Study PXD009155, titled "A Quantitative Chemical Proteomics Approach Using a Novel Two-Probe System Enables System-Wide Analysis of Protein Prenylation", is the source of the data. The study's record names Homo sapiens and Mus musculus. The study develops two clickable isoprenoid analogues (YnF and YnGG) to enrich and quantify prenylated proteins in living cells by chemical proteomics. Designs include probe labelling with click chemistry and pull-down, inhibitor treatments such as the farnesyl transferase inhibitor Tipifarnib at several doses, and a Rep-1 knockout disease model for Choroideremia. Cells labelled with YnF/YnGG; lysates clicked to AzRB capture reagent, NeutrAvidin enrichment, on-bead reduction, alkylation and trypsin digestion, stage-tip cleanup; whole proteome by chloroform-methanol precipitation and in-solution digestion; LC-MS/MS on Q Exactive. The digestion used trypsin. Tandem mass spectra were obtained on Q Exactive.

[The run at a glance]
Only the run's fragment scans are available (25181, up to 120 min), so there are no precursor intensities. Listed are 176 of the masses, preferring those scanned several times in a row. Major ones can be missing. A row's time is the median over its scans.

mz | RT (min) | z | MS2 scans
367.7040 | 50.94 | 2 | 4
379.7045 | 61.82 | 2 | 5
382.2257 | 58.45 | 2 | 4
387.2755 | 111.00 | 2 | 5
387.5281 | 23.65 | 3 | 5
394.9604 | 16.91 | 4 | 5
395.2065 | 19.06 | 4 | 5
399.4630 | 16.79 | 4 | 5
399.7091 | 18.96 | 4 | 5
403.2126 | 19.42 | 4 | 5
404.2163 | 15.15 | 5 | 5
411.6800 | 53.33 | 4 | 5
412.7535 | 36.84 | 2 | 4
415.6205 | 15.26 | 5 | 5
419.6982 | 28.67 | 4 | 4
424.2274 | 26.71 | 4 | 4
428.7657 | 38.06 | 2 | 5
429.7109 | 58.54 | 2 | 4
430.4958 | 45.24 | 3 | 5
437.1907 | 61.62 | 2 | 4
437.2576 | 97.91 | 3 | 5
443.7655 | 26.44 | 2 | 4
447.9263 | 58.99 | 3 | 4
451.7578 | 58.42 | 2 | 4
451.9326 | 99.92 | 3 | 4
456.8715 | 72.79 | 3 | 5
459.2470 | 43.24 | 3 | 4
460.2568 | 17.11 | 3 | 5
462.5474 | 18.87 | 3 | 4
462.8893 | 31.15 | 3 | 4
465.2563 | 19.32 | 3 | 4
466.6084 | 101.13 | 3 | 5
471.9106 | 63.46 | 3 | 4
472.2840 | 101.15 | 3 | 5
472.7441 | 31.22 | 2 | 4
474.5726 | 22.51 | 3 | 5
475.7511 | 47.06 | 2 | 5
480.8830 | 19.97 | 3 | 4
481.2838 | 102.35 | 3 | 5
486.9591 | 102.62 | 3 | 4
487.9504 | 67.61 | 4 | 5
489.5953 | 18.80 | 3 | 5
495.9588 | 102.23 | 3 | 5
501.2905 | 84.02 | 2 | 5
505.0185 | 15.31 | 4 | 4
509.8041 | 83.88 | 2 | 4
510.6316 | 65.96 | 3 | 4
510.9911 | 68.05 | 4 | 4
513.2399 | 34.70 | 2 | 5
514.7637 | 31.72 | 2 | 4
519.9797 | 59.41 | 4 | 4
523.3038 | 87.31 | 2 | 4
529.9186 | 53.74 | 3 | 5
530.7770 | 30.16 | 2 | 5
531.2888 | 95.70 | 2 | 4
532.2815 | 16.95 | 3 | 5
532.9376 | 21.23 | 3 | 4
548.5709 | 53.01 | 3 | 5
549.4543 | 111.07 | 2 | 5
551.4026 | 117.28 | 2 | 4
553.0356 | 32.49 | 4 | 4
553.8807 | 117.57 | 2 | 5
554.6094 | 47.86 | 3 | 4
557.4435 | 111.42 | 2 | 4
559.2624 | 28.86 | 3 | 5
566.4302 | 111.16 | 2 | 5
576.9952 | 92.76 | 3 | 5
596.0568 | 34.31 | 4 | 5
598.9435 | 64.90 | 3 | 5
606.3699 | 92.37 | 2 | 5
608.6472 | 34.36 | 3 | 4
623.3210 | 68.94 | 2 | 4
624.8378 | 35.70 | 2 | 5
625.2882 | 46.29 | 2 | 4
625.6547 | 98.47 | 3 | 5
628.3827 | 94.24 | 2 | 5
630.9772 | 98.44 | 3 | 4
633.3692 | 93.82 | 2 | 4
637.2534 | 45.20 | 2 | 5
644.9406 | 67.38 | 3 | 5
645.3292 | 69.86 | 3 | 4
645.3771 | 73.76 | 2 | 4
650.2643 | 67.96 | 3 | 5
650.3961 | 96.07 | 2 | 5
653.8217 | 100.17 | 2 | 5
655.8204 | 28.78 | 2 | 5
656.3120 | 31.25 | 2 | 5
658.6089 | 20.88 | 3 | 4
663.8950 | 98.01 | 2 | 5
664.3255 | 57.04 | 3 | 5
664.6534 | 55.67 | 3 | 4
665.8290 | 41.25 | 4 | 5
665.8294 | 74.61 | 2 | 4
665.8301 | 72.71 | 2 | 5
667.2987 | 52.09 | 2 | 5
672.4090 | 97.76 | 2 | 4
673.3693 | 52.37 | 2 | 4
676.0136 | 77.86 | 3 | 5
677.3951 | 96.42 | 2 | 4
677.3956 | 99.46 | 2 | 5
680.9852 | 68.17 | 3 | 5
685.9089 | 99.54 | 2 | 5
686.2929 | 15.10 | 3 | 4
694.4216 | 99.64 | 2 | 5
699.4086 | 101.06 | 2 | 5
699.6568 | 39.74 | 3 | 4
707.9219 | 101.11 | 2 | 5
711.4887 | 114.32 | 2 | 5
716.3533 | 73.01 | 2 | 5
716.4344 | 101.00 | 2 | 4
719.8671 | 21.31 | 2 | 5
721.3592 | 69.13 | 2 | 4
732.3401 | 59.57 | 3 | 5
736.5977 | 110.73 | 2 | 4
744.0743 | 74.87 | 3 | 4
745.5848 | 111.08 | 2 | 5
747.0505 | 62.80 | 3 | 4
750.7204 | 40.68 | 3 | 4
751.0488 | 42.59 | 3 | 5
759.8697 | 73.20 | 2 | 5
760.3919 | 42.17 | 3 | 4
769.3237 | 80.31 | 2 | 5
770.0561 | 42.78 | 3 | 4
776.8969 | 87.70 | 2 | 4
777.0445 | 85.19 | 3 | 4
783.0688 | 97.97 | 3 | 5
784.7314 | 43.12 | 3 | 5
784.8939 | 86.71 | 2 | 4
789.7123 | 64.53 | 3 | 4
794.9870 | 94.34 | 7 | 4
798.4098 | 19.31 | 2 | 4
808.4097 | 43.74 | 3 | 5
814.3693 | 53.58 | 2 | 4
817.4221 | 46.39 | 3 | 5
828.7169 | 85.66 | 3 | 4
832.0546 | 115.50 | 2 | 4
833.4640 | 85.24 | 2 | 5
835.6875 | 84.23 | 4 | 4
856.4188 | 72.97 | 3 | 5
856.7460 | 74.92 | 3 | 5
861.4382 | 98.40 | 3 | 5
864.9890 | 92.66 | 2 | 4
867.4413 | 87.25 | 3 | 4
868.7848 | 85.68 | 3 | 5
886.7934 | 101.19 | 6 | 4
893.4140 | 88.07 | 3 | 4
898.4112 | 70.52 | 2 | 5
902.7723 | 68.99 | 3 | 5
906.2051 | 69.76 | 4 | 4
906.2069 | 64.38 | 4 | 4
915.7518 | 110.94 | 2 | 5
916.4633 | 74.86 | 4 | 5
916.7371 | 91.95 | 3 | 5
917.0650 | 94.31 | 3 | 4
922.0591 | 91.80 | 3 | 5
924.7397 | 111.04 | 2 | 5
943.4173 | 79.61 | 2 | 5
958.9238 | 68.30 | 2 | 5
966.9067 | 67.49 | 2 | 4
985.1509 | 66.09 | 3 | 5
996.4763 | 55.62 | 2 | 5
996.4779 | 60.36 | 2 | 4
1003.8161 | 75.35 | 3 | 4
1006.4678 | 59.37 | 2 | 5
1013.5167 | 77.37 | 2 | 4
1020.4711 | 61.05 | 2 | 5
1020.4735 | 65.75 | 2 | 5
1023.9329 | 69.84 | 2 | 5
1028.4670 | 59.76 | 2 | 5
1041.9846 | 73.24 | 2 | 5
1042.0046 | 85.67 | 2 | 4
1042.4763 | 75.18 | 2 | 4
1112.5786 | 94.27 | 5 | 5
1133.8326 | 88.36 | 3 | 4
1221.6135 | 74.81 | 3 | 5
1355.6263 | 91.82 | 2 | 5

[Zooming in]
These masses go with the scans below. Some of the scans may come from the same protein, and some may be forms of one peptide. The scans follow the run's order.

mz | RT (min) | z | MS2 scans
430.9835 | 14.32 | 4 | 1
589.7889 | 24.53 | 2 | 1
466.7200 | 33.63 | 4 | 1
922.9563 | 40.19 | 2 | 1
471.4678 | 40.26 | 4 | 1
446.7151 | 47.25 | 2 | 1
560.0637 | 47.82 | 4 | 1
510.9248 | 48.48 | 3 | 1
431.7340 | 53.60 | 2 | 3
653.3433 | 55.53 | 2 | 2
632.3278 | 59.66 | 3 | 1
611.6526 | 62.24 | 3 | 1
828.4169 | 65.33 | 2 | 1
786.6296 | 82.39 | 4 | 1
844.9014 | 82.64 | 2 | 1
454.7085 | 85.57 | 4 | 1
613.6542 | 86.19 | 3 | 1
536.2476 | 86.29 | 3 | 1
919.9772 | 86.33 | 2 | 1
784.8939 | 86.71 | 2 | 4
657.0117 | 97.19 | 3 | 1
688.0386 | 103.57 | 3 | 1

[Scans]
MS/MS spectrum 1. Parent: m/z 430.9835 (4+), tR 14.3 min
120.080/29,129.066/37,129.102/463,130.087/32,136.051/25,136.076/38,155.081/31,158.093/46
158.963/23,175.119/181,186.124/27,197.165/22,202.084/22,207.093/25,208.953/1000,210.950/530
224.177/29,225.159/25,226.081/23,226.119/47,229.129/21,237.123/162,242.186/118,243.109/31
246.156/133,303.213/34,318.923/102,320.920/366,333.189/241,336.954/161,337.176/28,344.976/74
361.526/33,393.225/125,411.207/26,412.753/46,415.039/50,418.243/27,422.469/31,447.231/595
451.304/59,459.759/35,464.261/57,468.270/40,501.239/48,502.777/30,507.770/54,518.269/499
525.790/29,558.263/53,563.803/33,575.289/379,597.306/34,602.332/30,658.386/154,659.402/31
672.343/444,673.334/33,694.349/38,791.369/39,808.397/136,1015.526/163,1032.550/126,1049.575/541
Fragment assignments: {"y4": 447.231, "b9": 1049.575, "y5": 518.269, "y7": 672.343, "y6": 575.289, "y3": 333.189, "y1": 175.119, "y2": 246.156, "b9-NH3": 1032.550, "b2": 242.186, "y6-NH3": 558.263, "y5-NH3": 501.239, "internal PQ": 226.119, "y1-NH3": 158.093, "b8^2+": 468.270, "internal PKNEPQ": 694.349, "internal GA": 129.066, "b8-NH3^2+": 459.759, "internal QN": 243.109, "internal PG": 155.081, "b11^2+": 602.332, "b2-H2O": 224.177, "b2-NH3": 225.159, "internal NS": 202.084, "y2-NH3": 229.129}
Matches:
1. KLPKNEPQNPGANSAR - 99%
From: Ras-related protein Rab-5A (RAB5A, P20339)

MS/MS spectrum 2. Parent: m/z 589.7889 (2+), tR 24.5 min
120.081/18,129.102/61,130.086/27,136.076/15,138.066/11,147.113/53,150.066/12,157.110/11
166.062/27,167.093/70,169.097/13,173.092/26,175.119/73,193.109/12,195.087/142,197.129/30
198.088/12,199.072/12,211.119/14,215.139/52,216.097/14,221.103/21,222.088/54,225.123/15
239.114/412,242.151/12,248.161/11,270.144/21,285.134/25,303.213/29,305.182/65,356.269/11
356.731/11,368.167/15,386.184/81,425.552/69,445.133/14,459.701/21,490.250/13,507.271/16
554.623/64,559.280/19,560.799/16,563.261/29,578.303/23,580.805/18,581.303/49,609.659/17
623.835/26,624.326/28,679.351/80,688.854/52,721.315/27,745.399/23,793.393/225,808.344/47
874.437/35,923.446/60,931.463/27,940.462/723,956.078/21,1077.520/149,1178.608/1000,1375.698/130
Fragment assignments: {"y8": 940.462, "b2": 239.114, "y7": 793.393, "y9": 1077.520, "b3": 386.184, "y6": 679.351, "y1": 175.119, "internal TA": 173.092, "internal HF": 285.134, "y5": 578.303, "b2-H2O": 221.103, "immonium F": 120.081, "y4": 507.271, "b3-H2O": 368.167, "a2": 211.119, "internal NT": 216.097, "internal NT-H2O": 198.088, "y1-H2O": 157.110}
Matches:
1. THFNTAQGFR - 99%
From: 2'-5'-oligoadenylate synthase 1 (OAS1, P00973)

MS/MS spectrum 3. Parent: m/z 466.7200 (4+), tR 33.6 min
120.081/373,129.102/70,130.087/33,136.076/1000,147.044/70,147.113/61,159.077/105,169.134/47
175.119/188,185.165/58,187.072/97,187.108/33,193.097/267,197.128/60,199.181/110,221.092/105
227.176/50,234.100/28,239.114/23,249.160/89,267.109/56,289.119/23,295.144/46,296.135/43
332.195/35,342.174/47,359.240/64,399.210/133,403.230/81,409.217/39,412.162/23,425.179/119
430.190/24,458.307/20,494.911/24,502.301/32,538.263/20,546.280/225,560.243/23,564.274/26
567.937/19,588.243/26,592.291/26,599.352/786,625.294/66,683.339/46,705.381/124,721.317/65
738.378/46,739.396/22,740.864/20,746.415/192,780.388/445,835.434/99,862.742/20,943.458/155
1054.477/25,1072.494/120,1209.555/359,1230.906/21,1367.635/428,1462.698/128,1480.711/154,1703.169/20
Fragment assignments: {"immonium Y": 136.076, "y6": 780.388, "y11": 1367.635, "immonium F": 120.081, "y9": 1209.555, "a2": 193.097, "y4": 546.280, "y1": 175.119, "y7": 943.458, "y12": 1480.711, "y3": 399.210, "y12-H2O": 1462.698, "y8": 1072.494, "internal GTHE": 425.179, "b2": 221.092, "internal GT": 159.077, "internal HE": 267.109, "y5^2+": 342.174, "y5": 683.339, "internal GTH": 296.135, "internal IGTH": 409.217, "y8-H2O": 1054.477, "internal TH": 239.114, "y12^2+": 740.864}
Matches:
1. YGYIGTHEYPHFSHR - 99%
From: 2'-5'-oligoadenylate synthase 1 (OAS1, P00973)

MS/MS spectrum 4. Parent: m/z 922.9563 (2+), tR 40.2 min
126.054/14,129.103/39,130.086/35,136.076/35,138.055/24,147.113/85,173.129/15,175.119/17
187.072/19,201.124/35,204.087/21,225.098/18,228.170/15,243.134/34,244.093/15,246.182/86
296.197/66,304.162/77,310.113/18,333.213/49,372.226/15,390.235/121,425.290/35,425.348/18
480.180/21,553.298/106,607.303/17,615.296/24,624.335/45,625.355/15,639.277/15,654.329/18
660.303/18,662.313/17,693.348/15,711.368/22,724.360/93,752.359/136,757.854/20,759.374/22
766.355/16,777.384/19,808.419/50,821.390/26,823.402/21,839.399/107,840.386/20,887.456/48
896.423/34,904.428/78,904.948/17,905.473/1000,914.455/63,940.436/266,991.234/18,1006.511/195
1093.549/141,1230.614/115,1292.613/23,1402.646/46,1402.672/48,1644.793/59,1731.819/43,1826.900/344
Fragment assignments: {"y9": 905.473, "b9": 940.436, "y10": 1006.511, "y11": 1093.549, "b7": 752.359, "y4": 390.235, "y12": 1230.614, "y5": 553.298, "a7": 724.360, "y2": 246.182, "y1": 147.113, "b3-H2O": 296.197, "y16": 1644.793, "y8": 808.419, "y3": 333.213, "y9-H2O": 887.456, "y14": 1402.672, "y6": 624.335, "y17": 1731.819, "y1-H2O": 129.103, "y1-NH3": 130.086, "immonium Y": 136.076, "b2": 201.124, "internal LE": 243.134, "b6": 615.296, "b13": 1292.613, "y7": 711.368, "internal EG": 187.072, "internal GDH": 310.113, "internal HS": 225.098, "y6-NH3": 607.303, "y15^2+": 766.355, "y2-H2O": 228.170, "y4-H2O": 372.226, "a2": 173.129}
Matches:
1. LSLEGDHSTPPSAYGSVK - 99%
From: Annexin A2 (ANXA2, P07355) (or a close relative)

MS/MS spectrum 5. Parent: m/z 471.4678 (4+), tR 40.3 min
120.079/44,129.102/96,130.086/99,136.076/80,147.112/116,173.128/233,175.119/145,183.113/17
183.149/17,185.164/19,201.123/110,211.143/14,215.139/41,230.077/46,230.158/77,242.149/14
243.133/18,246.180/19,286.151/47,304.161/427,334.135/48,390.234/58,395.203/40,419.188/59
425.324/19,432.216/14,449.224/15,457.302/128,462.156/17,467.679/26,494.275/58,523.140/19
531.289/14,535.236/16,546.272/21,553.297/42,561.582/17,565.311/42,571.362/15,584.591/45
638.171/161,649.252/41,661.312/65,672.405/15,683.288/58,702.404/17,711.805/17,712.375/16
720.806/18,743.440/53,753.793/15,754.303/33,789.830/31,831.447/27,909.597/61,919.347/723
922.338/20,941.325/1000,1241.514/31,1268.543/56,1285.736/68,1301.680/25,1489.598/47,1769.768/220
Fragment assignments: {"y6-NH3^2+": 304.161, "a2": 173.128, "y17": 1769.768, "y1": 147.112, "b2": 201.123, "y1-NH3": 130.086, "y1-H2O": 129.102, "immonium Y": 136.076, "internal PSAY": 419.188, "y13-H2O^2+": 683.288, "y4": 390.234, "y5": 553.297, "b12-H2O": 1241.514, "y2": 246.180, "y14^2+": 720.806, "y16^3+": 561.582, "y14-H2O^2+": 711.805, "b2-H2O": 183.113}
Matches:
1. LSLEGDHSTPPSAYGSVK plus a calcium ion in place of two protons (+37.947 Da), site not determined - 40%
From: Annexin A2 (ANXA2, P07355) (or a close relative), if the peptide is right

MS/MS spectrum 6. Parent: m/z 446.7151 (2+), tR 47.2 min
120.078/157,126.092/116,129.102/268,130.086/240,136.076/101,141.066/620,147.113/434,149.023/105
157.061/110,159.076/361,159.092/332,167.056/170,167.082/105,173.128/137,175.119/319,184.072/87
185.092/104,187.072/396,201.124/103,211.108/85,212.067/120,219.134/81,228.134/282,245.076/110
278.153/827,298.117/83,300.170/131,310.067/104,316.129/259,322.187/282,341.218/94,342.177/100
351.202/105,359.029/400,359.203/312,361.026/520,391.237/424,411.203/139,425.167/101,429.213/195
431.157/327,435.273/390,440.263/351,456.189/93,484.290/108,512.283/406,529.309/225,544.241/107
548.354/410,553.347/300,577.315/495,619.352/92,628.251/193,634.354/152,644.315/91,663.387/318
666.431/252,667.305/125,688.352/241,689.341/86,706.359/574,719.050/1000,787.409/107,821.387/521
Fragment assignments: {"y2": 278.153, "y5": 706.359, "y6": 821.387, "y4": 577.315, "y1": 147.113, "y3": 391.237, "b2": 187.072, "a2": 159.076, "immonium W": 159.092, "internal DEW": 431.157, "y1-H2O": 129.102, "y5-H2O": 688.352, "y1-NH3": 130.086, "internal EWL": 429.213, "internal EWL-H2O": 411.203, "internal DEWL": 544.241}
Matches:
1. ADEWLMK - 99%
From: Myosin-9 (MYH9, P35579) (or a close relative)

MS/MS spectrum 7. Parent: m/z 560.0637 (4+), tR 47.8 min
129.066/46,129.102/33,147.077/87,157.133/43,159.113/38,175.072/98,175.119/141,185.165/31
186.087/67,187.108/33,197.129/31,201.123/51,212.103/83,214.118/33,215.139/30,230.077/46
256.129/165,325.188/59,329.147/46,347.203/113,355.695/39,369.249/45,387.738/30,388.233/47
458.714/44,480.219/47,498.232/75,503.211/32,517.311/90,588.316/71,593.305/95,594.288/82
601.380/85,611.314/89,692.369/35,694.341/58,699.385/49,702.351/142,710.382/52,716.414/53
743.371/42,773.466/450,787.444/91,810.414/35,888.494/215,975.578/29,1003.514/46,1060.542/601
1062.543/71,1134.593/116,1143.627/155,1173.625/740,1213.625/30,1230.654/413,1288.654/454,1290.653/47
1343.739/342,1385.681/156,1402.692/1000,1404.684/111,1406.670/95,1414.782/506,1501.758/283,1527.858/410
Fragment assignments: {"y13": 1414.782, "y11": 1230.654, "y14": 1527.858, "y12": 1343.739, "internal ASP": 256.129, "y10": 1143.627, "y1": 175.119, "b6-H2O": 593.305, "y7": 787.444, "b6": 611.314, "y5": 601.380, "b6-NH3": 594.288, "b5": 498.232, "internal PNI": 325.188, "y6": 716.414, "b7": 710.382, "y6-NH3": 699.385, "b5-H2O": 480.219, "b16-NH3^2+": 810.414, "b7-H2O": 692.369, "y11-NH3": 1213.625}
Matches:
1. QASPNIVIALSGNK(cam)ADLANKR - 70%
From: Ras-related protein Rab-5A (RAB5A, P20339), if the peptide is right

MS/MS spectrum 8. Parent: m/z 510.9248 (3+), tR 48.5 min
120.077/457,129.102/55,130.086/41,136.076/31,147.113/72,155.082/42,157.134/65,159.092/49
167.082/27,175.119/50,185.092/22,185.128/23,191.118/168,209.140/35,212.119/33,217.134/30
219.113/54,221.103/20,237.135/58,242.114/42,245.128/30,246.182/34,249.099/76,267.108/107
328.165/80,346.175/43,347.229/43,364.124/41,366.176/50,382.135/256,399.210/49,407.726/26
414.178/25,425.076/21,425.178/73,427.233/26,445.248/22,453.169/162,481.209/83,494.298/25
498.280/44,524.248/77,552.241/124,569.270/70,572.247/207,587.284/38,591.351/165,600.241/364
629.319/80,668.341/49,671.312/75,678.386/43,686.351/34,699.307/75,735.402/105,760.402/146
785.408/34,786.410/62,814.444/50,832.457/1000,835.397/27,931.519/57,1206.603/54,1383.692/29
Fragment assignments: {"y8": 832.457, "b5": 600.241, "internal DEH": 382.135, "a5": 572.247, "a2": 191.118, "y5": 591.351, "internal EH": 267.108, "y7": 735.402, "internal PFT-H2O": 328.165, "internal EH-H2O": 249.099, "a6": 671.312, "b6": 699.307, "y1": 147.113, "internal HV": 237.135, "y9": 931.519, "y1-H2O": 129.102, "b2": 219.113, "internal EHV": 366.176, "y8-H2O": 814.444, "y6": 678.386, "internal PFT": 346.175, "y3": 347.229, "internal PGS": 242.114, "internal PG": 155.082, "y1-NH3": 130.086, "internal DEH-H2O": 364.124, "internal PGSPFT": 587.284, "internal HV-CO": 209.140, "y2": 246.182, "internal PF-CO": 217.134, "internal PF": 245.128, "y13": 1383.692, "internal SP-H2O": 167.082, "y8-H2O^2+": 407.726, "y4": 494.298, "internal PFTV": 445.248, "internal SP": 185.092}
Matches:
1. FADEHVPGSPFTVK - 99%
From: Filamin-B (FLNB, O75369)

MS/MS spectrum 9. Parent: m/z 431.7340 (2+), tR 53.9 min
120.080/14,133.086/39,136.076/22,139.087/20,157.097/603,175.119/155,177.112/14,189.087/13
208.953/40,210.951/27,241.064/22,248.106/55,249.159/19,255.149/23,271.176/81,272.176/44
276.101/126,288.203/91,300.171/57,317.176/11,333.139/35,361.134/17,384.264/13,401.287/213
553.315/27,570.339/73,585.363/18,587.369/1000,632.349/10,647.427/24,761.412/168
Fragment assignments: {"y3": 401.287, "y6": 761.412, "y1": 175.119, "y2": 288.203, "y2-NH3": 271.176, "a3": 333.139, "b3": 361.134, "y3-NH3": 384.264, "b2": 189.087}
Matches:
1. TSD(cam)TIIR - 45%
2. TSD(cam)TLLR - 45%
The I/L forms fit the peaks equally well.
From: Protein YIPF3 (YIPF3, Q9GZM5) (or a close relative)

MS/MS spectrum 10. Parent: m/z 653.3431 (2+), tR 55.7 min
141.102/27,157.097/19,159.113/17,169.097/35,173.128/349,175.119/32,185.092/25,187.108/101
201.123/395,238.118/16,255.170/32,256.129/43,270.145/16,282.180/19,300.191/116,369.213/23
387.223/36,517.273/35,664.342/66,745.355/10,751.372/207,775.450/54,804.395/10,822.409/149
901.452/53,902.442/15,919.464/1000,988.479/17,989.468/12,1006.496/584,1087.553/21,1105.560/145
Fragment assignments: {"y8": 919.464, "y9": 1006.496, "b2": 201.123, "a2": 173.128, "y6": 751.372, "y7": 822.409, "y10": 1105.560, "b3": 300.191, "internal VS": 187.108, "y5": 664.342, "y8-H2O": 901.452, "internal SPA": 256.129, "b4": 387.223, "internal PA": 169.097, "y4": 517.273, "y1": 175.119, "internal PA-CO": 141.102, "internal SP": 185.092, "b4-H2O": 369.213, "y10-H2O": 1087.553, "internal SP-CO": 157.097, "b3-H2O": 282.180, "internal VS-CO": 159.113, "y9-H2O": 988.479, "internal SPA-H2O": 238.118, "y8-NH3": 902.442, "y9-NH3": 989.468, "y7-H2O": 804.395}
Matches:
1. SLVSPASFENVR - 99%
From: Ras-related C3 botulinum toxin substrate 1 (RAC1, P63000) (or a close relative)

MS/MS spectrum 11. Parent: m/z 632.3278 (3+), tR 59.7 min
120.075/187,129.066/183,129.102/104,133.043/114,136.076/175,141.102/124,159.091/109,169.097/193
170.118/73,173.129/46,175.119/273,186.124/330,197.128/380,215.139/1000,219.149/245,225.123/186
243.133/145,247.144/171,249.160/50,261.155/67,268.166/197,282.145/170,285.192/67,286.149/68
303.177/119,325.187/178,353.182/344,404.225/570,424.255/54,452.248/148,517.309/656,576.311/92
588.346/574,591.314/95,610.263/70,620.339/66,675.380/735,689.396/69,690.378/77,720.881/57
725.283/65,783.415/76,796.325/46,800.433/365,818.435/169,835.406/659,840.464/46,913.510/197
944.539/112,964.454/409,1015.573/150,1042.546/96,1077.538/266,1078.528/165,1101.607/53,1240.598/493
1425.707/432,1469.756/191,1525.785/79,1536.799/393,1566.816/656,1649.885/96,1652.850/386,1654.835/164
Fragment assignments: {"a2": 215.139, "y6": 675.380, "y7": 835.406, "y4": 517.309, "y5": 588.346, "y3": 404.225, "y10": 1240.598, "y11": 1425.707, "y8": 964.454, "y14": 1652.850, "b7-H2O": 800.433, "b4-H2O": 353.182, "y1": 175.119, "y9": 1077.538, "b8-H2O": 913.510, "b2-H2O": 225.123, "internal GA": 129.066, "immonium Y": 136.076, "b3-H2O": 282.145, "b7": 818.435, "b5-H2O": 452.248, "b2": 243.133, "y2": 303.177, "immonium C(cam)": 133.043, "b9-H2O": 1042.546, "internal K(cam)YLE": 591.314, "y2-NH3": 286.149, "internal VK(cam)": 285.192}
Matches:
1. EIGAVK(cam)YLEC(cam)SALTQR - 90%
From: Ras-related C3 botulinum toxin substrate 1 (RAC1, P63000)

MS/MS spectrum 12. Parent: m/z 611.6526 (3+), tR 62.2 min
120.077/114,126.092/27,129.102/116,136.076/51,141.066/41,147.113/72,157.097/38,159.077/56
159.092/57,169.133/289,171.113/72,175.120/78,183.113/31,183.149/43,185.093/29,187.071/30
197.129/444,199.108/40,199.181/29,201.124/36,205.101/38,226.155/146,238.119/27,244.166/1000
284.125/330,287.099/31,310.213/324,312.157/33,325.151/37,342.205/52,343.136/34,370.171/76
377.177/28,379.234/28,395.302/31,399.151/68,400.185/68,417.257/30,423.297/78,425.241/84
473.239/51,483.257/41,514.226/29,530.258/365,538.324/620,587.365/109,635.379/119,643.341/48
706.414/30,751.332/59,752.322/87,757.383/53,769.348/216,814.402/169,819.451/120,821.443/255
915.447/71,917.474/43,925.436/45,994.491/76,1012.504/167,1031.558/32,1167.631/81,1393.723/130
Fragment assignments: {"y2": 244.166, "b5": 538.324, "b2": 197.129, "y6": 530.258, "internal DPA": 284.125, "b3": 310.213, "a2": 169.133, "b8": 821.443, "y9": 814.402, "y11": 1012.504, "y2-H2O": 226.155, "b6": 635.379, "y1-H2O": 129.102, "b4": 423.297, "y11-H2O": 994.491, "internal PTGN": 370.171, "internal LG": 171.113, "y1": 147.113, "y10": 915.447, "internal DPAD": 399.151, "internal TG": 159.077, "y8": 757.383, "internal ILD": 342.205, "y5": 473.239, "y7": 643.341, "internal PTGNL": 483.257, "internal TG-H2O": 141.066, "internal PT": 199.108, "a4": 395.302, "internal GGGD": 287.099, "internal AD": 187.071, "b7": 706.414}
Matches:
1. PVILDPADPTGNLGGGDPK - 99%
From: 2'-5'-oligoadenylate synthase 1 (OAS1, P00973)

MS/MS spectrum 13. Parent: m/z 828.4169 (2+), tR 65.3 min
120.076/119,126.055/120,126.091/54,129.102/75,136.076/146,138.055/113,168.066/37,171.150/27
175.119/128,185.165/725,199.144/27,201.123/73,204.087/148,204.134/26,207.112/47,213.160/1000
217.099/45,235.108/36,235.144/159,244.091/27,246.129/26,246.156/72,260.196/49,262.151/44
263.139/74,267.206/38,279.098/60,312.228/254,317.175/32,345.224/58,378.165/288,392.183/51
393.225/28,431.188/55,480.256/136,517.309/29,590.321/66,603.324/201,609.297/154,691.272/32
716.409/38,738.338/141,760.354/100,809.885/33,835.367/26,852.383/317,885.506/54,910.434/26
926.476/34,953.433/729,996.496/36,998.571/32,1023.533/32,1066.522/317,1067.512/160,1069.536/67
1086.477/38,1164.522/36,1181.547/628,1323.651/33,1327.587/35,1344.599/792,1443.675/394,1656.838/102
Fragment assignments: {"b2": 213.160, "y11": 1344.599, "y8": 953.433, "a2": 185.165, "y10": 1181.547, "y12": 1443.675, "y9": 1066.522, "y7": 852.383, "internal VYD": 378.165, "b3": 312.228, "internal VY-CO": 235.144, "y5": 609.297, "immonium Y": 136.076, "y6": 738.338, "y4": 480.256, "y1": 175.119, "internal VY": 263.139, "y2": 246.156, "b5": 590.321, "internal YD": 279.098, "internal YDI": 392.183, "internal SF-CO": 207.112, "internal SF-H2O": 217.099, "y10-NH3": 1164.522, "internal SF": 235.108, "y11-NH3": 1327.587, "y3": 393.225, "internal VV-CO": 171.150, "internal VV": 199.144, "internal NE": 244.091, "y7-NH3": 835.367}
Matches:
1. IVVYDITNEESFAR - 99%
From: Ras-related protein Rab-5A (RAB5A, P20339)

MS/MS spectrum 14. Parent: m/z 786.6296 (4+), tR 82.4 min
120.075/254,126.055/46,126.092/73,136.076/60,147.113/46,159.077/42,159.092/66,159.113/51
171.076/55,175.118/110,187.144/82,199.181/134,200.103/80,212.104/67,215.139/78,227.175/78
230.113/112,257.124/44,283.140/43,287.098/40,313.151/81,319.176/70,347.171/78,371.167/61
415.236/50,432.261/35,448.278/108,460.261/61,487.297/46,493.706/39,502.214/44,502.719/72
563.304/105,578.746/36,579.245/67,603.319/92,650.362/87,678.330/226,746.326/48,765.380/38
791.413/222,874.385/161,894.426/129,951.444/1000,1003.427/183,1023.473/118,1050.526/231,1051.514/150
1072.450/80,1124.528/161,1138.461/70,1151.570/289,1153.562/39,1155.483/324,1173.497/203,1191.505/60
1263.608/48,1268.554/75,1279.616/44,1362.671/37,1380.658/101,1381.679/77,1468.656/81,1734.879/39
Fragment assignments: {"y8": 951.444, "y10": 1151.570, "y6": 678.330, "y7": 791.413, "b10-H2O": 1173.497, "b8": 1003.427, "b7": 874.385, "internal TQ": 230.113, "y4": 448.278, "y5": 563.304, "y12": 1380.658, "internal TI-CO": 187.144, "b9-H2O": 1072.450, "internal GAA": 200.103, "internal GAAF": 347.171, "internal TI": 215.139, "internal TQ-H2O": 212.104, "b10": 1191.505, "b6": 746.326, "y1": 147.113, "b8^2+": 502.214, "y11": 1279.616, "b8-NH3^2+": 493.706}
Matches:
1. GQFHEFQESTIGAAFLTQTVC(cam)LDDTTVK - 99%
From: Ras-related protein Rab-5A (RAB5A, P20339)
Likely co-fragmented peptide: SVNESLNNLFITEEDYQALR/3 at m/z 785.72, with y1 175.118, y4 487.297, y5 650.362, y7 894.426, y8 1023.473, y9 1124.528

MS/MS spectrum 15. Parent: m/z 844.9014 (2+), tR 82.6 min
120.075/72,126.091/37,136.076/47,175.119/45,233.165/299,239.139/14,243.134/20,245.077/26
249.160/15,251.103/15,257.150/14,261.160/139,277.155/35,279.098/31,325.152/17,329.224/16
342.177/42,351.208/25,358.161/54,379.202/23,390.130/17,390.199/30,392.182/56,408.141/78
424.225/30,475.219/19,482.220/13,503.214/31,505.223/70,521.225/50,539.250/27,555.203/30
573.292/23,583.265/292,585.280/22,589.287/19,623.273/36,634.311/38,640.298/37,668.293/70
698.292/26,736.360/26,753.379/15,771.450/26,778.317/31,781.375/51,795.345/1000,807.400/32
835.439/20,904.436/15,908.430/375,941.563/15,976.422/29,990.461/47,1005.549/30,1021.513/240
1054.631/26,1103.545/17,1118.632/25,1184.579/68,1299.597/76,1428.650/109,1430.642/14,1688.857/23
Fragment assignments: {"y6": 795.345, "y7": 908.430, "a2": 233.165, "y4": 583.265, "y8": 1021.513, "b2": 261.160, "y11": 1428.650, "internal EDY": 408.141, "y10": 1299.597, "b5": 668.293, "y9": 1184.579, "internal DYL": 392.182, "internal IED": 358.161, "b6": 781.375, "internal IEDY": 521.225, "immonium Y": 136.076, "y1": 175.119, "a5": 640.298, "internal YL": 277.155, "y6-NH3": 778.317, "internal DY": 279.098, "b3": 390.199, "internal ED": 245.077, "y5": 698.292, "internal IE": 243.134, "internal EDY-H2O": 390.130, "a6": 753.379, "internal YL-CO": 249.160, "internal DY-CO": 251.103, "y3": 482.220}
Matches:
1. FIEDYLLPDTC(cam)FR - 99%
From: 2'-5'-oligoadenylate synthase 1 (OAS1, P00973)

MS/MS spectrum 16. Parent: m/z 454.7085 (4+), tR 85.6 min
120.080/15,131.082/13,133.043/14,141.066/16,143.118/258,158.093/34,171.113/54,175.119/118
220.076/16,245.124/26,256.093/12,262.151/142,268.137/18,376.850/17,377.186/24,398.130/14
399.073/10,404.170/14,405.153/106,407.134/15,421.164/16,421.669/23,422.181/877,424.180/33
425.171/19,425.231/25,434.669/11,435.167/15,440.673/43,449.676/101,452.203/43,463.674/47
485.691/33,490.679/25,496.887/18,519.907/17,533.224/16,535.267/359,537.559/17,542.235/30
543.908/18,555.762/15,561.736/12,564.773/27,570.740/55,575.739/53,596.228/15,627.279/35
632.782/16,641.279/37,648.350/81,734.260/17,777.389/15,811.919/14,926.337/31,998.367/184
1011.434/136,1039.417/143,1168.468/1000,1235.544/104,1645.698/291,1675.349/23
Fragment assignments: {"b11": 1168.468, "y3": 422.181, "y4": 535.267, "y14": 1645.698, "a2": 143.118, "b10": 1039.417, "y2": 262.151, "a10": 1011.434, "y1": 175.119, "y3-NH3": 405.153, "y5": 648.350, "b2": 171.113, "y1-NH3": 158.093, "b9": 926.337, "y2-NH3": 245.124, "y4^2+": 268.137, "y6": 777.389, "immonium C(cam)": 133.043, "y3-H2O": 404.170}
Matches:
1. GLGTDEDSLIEIIC(cam)SR with a calcium ion in place of two protons (+37.947 Da); the site is not settled - 90%
From: Annexin A2 (ANXA2, P07355) (or a close relative)

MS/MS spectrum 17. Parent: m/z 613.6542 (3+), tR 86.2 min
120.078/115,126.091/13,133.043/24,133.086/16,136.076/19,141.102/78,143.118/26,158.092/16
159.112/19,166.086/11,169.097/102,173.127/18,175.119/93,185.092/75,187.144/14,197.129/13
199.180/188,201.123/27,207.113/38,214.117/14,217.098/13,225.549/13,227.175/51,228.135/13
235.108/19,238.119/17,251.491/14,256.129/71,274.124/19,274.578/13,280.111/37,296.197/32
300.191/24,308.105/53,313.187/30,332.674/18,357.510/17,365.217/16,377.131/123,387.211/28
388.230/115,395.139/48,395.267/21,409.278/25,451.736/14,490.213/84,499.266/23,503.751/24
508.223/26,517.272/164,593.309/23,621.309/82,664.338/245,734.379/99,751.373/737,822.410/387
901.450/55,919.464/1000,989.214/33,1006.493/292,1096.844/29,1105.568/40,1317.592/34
Relative to scan 10, this peptide measures about 533.27 Da heavier. Recurring here: that scan's y1, y4, y5, y6, y7, y8, y9 and y10.
Fragment assignments: {"y8": 919.464, "y6": 751.373, "y7": 822.410, "y9": 1006.493, "y5": 664.338, "a2": 199.180, "y4": 517.272, "internal C(cam)FS-H2O": 377.131, "y3": 388.230, "internal PA": 169.097, "y1": 175.119, "b5": 621.309, "internal PA-CO": 141.102, "internal SP": 185.092, "internal SPA": 256.129, "y8-H2O": 901.450, "internal C(cam)F": 308.105, "b2": 227.175, "internal C(cam)FS": 395.139, "y10": 1105.568, "internal FS-CO": 207.113, "internal C(cam)F-CO": 280.111, "b3": 387.211, "internal SL": 201.123, "internal IC(cam)FS": 508.223, "internal SLV": 300.191, "immonium C(cam)": 133.043, "y9^2+": 503.751, "y4-H2O": 499.266, "a5": 593.309, "internal IC(cam)": 274.124, "internal FS": 235.108, "internal SL-CO": 173.127, "y5^2+": 332.674, "internal SPA-H2O": 238.119, "y1-NH3": 158.092, "internal NV": 214.117, "internal FS-H2O": 217.098}
Matches:
1. LIC(cam)FSLVSPASFENVR - 99%
From: Ras-related C3 botulinum toxin substrate 1 (RAC1, P63000) (or a close relative)

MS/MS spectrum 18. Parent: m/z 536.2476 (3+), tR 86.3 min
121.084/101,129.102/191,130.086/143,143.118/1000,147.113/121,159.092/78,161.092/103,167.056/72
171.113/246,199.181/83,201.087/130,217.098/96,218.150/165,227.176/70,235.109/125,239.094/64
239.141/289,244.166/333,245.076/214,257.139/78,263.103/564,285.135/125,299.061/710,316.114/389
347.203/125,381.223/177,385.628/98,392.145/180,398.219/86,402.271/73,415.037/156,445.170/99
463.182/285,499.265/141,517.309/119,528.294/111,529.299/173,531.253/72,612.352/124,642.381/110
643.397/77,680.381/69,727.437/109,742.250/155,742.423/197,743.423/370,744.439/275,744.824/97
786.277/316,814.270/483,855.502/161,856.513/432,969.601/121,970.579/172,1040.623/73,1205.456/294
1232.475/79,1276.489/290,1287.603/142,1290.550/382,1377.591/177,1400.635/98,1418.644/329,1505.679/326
Fragment assignments: {"b7": 814.270, "y12": 1418.644, "y13": 1505.679, "a7": 786.277, "b10": 1205.456, "b11": 1276.489, "y1-H2O": 129.102, "y2": 218.150, "y1-NH3": 130.086, "y11": 1287.603, "y1": 147.113, "a2": 161.092, "y12-H2O": 1400.635, "y13-NH3^2+": 744.824, "y4": 402.271, "y6": 680.381}
Matches:
1. TSMNVNEIFMAIAK plus a calcium ion in place of two protons (+37.947 Da), site not determined - 90%
From: Ras-related protein Rab-5A (RAB5A, P20339)

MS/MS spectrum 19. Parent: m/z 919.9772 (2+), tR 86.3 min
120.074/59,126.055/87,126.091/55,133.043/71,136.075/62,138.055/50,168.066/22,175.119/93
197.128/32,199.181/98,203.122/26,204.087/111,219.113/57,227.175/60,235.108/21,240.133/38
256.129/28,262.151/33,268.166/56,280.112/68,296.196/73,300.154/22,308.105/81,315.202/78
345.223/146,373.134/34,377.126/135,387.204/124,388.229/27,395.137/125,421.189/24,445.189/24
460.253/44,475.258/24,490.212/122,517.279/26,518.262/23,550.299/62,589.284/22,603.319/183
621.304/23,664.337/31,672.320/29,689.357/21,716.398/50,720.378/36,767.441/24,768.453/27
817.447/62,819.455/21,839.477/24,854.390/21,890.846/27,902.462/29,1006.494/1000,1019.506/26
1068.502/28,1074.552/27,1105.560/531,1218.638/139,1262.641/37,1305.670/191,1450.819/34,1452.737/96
The same neutral mass as scan 17, at another charge and at about the same time. Shared peaks include scan 17's b3, b5, y1, y3, y4, y5, y9 and y10.
Fragment assignments: {"y9": 1006.494, "y10": 1105.560, "y12": 1305.670, "y11": 1218.638, "internal C(cam)FS-H2O": 377.126, "internal C(cam)FS": 395.137, "b3": 387.204, "a2": 199.181, "y13": 1452.737, "y1": 175.119, "internal C(cam)F": 308.105, "immonium C(cam)": 133.043, "internal C(cam)F-CO": 280.112, "b2": 227.175, "y5": 664.337, "internal SPA": 256.129, "y3": 388.229, "y4": 517.279, "internal IC(cam)F": 421.189, "b5": 621.304, "internal FS": 235.108}
Matches:
1. LIC(cam)FSLVSPASFENVR - 99%
From: Ras-related C3 botulinum toxin substrate 1 (RAC1, P63000) (or a close relative)

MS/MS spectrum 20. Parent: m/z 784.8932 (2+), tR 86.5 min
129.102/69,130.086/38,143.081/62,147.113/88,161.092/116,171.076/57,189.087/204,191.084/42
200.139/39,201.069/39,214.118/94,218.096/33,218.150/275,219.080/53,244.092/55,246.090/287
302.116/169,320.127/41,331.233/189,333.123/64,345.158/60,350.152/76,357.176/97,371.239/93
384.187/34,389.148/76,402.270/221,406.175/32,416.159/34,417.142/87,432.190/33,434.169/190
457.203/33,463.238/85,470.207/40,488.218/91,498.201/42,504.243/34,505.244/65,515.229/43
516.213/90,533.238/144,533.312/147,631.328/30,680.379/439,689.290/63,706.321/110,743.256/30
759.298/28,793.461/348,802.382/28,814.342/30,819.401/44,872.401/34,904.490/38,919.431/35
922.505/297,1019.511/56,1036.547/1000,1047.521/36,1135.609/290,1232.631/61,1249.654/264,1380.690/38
Compared with scan 18, the neutral mass is about 37.95 Da lighter. The peaks in common include that scan's y1, y2, y4 and y6. Moved by the same mass: that scan's y11 to 1249.654, y12 to 1380.690.
Fragment assignments: {"y9": 1036.547, "y6": 680.379, "y7": 793.461, "y8": 922.505, "y10": 1135.609, "internal MN": 246.090, "y2": 218.150, "y11": 1249.654, "y4": 402.270, "b2": 189.087, "b4": 434.169, "y3": 331.233, "b3-H2O": 302.116, "y5": 533.312, "b5": 533.238, "a2": 161.092, "internal NEI": 357.176, "internal NV": 214.118, "b5-NH3": 516.213, "y1": 147.113, "b4-NH3": 417.142, "internal IFMA": 463.238, "internal FMA": 350.152, "y1-H2O": 129.102, "a5": 505.244, "internal SMN": 333.123, "y11-NH3": 1232.631, "internal MNV": 345.158, "b2-H2O": 171.076, "internal NE": 244.092, "internal SM": 219.080, "b5-H2O": 515.229, "internal SM-CO": 191.084, "b3": 320.127, "internal SM-H2O": 201.069, "y2-H2O": 200.139, "y8-H2O": 904.490, "y12": 1380.690, "y1-NH3": 130.086, "b4-H2O": 416.159, "internal NEIF": 504.243, "internal MN-CO": 218.096, "internal NVNE": 457.203, "internal SMNV": 432.190, "a4": 406.175, "b7-NH3": 759.298}
Matches:
1. TSMNVNEIFMAIAK - 99%
From: Ras-related protein Rab-5A (RAB5A, P20339)

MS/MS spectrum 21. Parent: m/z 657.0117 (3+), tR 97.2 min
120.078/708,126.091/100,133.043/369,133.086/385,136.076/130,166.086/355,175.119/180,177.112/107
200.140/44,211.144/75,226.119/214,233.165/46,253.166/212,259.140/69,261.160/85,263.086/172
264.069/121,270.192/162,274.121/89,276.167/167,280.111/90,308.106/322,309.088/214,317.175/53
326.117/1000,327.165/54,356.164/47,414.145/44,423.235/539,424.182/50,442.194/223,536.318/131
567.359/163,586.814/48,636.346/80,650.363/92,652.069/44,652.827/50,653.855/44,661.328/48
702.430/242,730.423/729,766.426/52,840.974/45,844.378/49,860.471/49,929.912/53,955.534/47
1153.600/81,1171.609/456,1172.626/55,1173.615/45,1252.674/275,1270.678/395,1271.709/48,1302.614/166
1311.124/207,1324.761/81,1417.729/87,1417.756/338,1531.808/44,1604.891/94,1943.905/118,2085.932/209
Fragment assignments: {"y2": 326.117, "b6": 730.423, "b10": 1171.609, "b11": 1270.678, "immonium C(cam)": 133.043, "y1": 166.086, "b12": 1417.756, "y2-H2O": 308.106, "b11-H2O": 1252.674, "a6": 702.430, "internal PQTD": 442.194, "internal PQ": 226.119, "b2-NH3": 253.166, "b3-H2O^2+": 175.119, "b5": 567.359, "b2": 270.192, "immonium Y": 136.076, "internal IC(cam)": 274.121, "internal FL": 261.160, "b10-H2O": 1153.600, "internal PL": 211.144, "internal PQT": 327.165, "b8": 955.534, "internal FL-CO": 233.165}
Matches:
1. LRPLSYPQTDVFLIC(cam)F - 99%
From: Ras-related C3 botulinum toxin substrate 1 (RAC1, P63000) (or a close relative)

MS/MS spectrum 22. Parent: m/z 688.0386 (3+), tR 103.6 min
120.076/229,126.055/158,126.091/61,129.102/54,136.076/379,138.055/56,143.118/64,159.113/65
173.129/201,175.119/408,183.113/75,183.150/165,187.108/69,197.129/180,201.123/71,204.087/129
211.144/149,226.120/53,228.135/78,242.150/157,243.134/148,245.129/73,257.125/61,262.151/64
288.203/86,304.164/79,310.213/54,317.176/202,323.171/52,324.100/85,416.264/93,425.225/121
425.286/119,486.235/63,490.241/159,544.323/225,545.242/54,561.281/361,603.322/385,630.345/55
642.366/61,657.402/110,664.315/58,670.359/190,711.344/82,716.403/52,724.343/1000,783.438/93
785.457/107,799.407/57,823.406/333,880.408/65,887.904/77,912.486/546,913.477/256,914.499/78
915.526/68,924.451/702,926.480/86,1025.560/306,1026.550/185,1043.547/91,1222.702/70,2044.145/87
Fragment assignments: {"y5": 724.343, "y7": 924.451, "b8": 912.486, "y1": 175.119, "immonium Y": 136.076, "y4": 561.281, "y6": 823.406, "b9": 1025.560, "internal TV-CO": 173.129, "b6": 670.359, "a2": 183.150, "y3": 490.241, "b2": 211.144, "internal LE": 243.134, "b7": 783.438, "y15^2+": 926.480, "y2": 304.164, "internal TV-H2O": 183.113, "internal TV": 201.123, "internal PPQY": 486.235, "a6": 642.366, "internal PQ": 226.120, "internal PPQ": 323.171}
Matches:
1. LPPQYALELLTVYAWER - 99%
From: 2'-5'-oligoadenylate synthase 1 (OAS1, P00973)

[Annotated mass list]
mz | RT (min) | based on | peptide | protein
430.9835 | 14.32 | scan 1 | KLPKNEPQNPGANSAR | RAB5A
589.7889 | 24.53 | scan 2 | THFNTAQGFR | OAS1
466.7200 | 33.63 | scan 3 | YGYIGTHEYPHFSHR | OAS1
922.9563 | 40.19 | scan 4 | LSLEGDHSTPPSAYGSVK | ANXA2 (or a close relative)
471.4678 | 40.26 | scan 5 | LSLEGDHSTPPSAYGSVK and a calcium ion in place of two protons (+37.947 Da), position not fixed by the fragments (only a guess) | ANXA2 (or a close relative), if the peptide is right
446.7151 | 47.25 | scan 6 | ADEWLMK | MYH9 (or a close relative)
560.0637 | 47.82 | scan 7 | QASPNIVIALSGNK(cam)ADLANKR (uncertain) | RAB5A, if the peptide is right
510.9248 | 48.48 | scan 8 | FADEHVPGSPFTVK | FLNB
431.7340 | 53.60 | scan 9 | TSD(cam)TIIR (I or L uncertain) | YIPF3 (or a close relative)
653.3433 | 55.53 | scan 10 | SLVSPASFENVR | RAC1 (or a close relative)
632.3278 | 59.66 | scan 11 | EIGAVK(cam)YLEC(cam)SALTQR | RAC1
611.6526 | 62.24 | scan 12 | PVILDPADPTGNLGGGDPK | OAS1
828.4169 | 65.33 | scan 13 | IVVYDITNEESFAR | RAB5A
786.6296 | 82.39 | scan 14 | GQFHEFQESTIGAAFLTQTVC(cam)LDDTTVK | RAB5A
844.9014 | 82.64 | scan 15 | FIEDYLLPDTC(cam)FR | OAS1
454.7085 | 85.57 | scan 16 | GLGTDEDSLIEIIC(cam)SR + a calcium ion in place of two protons (+37.947 Da) (site open) | ANXA2 (or a close relative)
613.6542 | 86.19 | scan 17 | LIC(cam)FSLVSPASFENVR | RAC1 (or a close relative)
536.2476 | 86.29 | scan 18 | TSMNVNEIFMAIAK with a calcium ion in place of two protons (+37.947 Da); the site is not settled | RAB5A
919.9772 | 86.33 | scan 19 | LIC(cam)FSLVSPASFENVR | RAC1 (or a close relative)
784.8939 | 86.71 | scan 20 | TSMNVNEIFMAIAK | RAB5A
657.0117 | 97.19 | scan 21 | LRPLSYPQTDVFLIC(cam)F | RAC1 (or a close relative)
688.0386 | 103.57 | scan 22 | LPPQYALELLTVYAWER | OAS1

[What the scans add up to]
- Scans 1, 13, 14, 18 and 20: 4 peptides of Ras-related protein Rab-5A (RAB5A, P20339). These scans cover residues 43-70, 97-110 and 166-195 of its 215 residues. Scan 7 may belong here too.
- Scans 2, 3, 12, 15 and 22: 5 peptides of 2'-5'-oligoadenylate synthase 1 (OAS1, P00973). These scans cover residues 15-27, 226-242, 247-256, 296-314 and 365-379 of its 400 residues.
- Scans 4 and 16: 2 peptides of Annexin A2 (ANXA2, P07355). These scans cover residues 11-28 and 120-135 of its 339 residues. Each could also come from a close relative. Scan 5 may belong here too.
- Scans 10, 11, 17, 19 and 21: 4 peptides of Ras-related C3 botulinum toxin substrate 1 (RAC1, P63000). These scans cover residues 67-94 and 148-163 of its 192 residues. 3 of the peptides could also come from a close relative.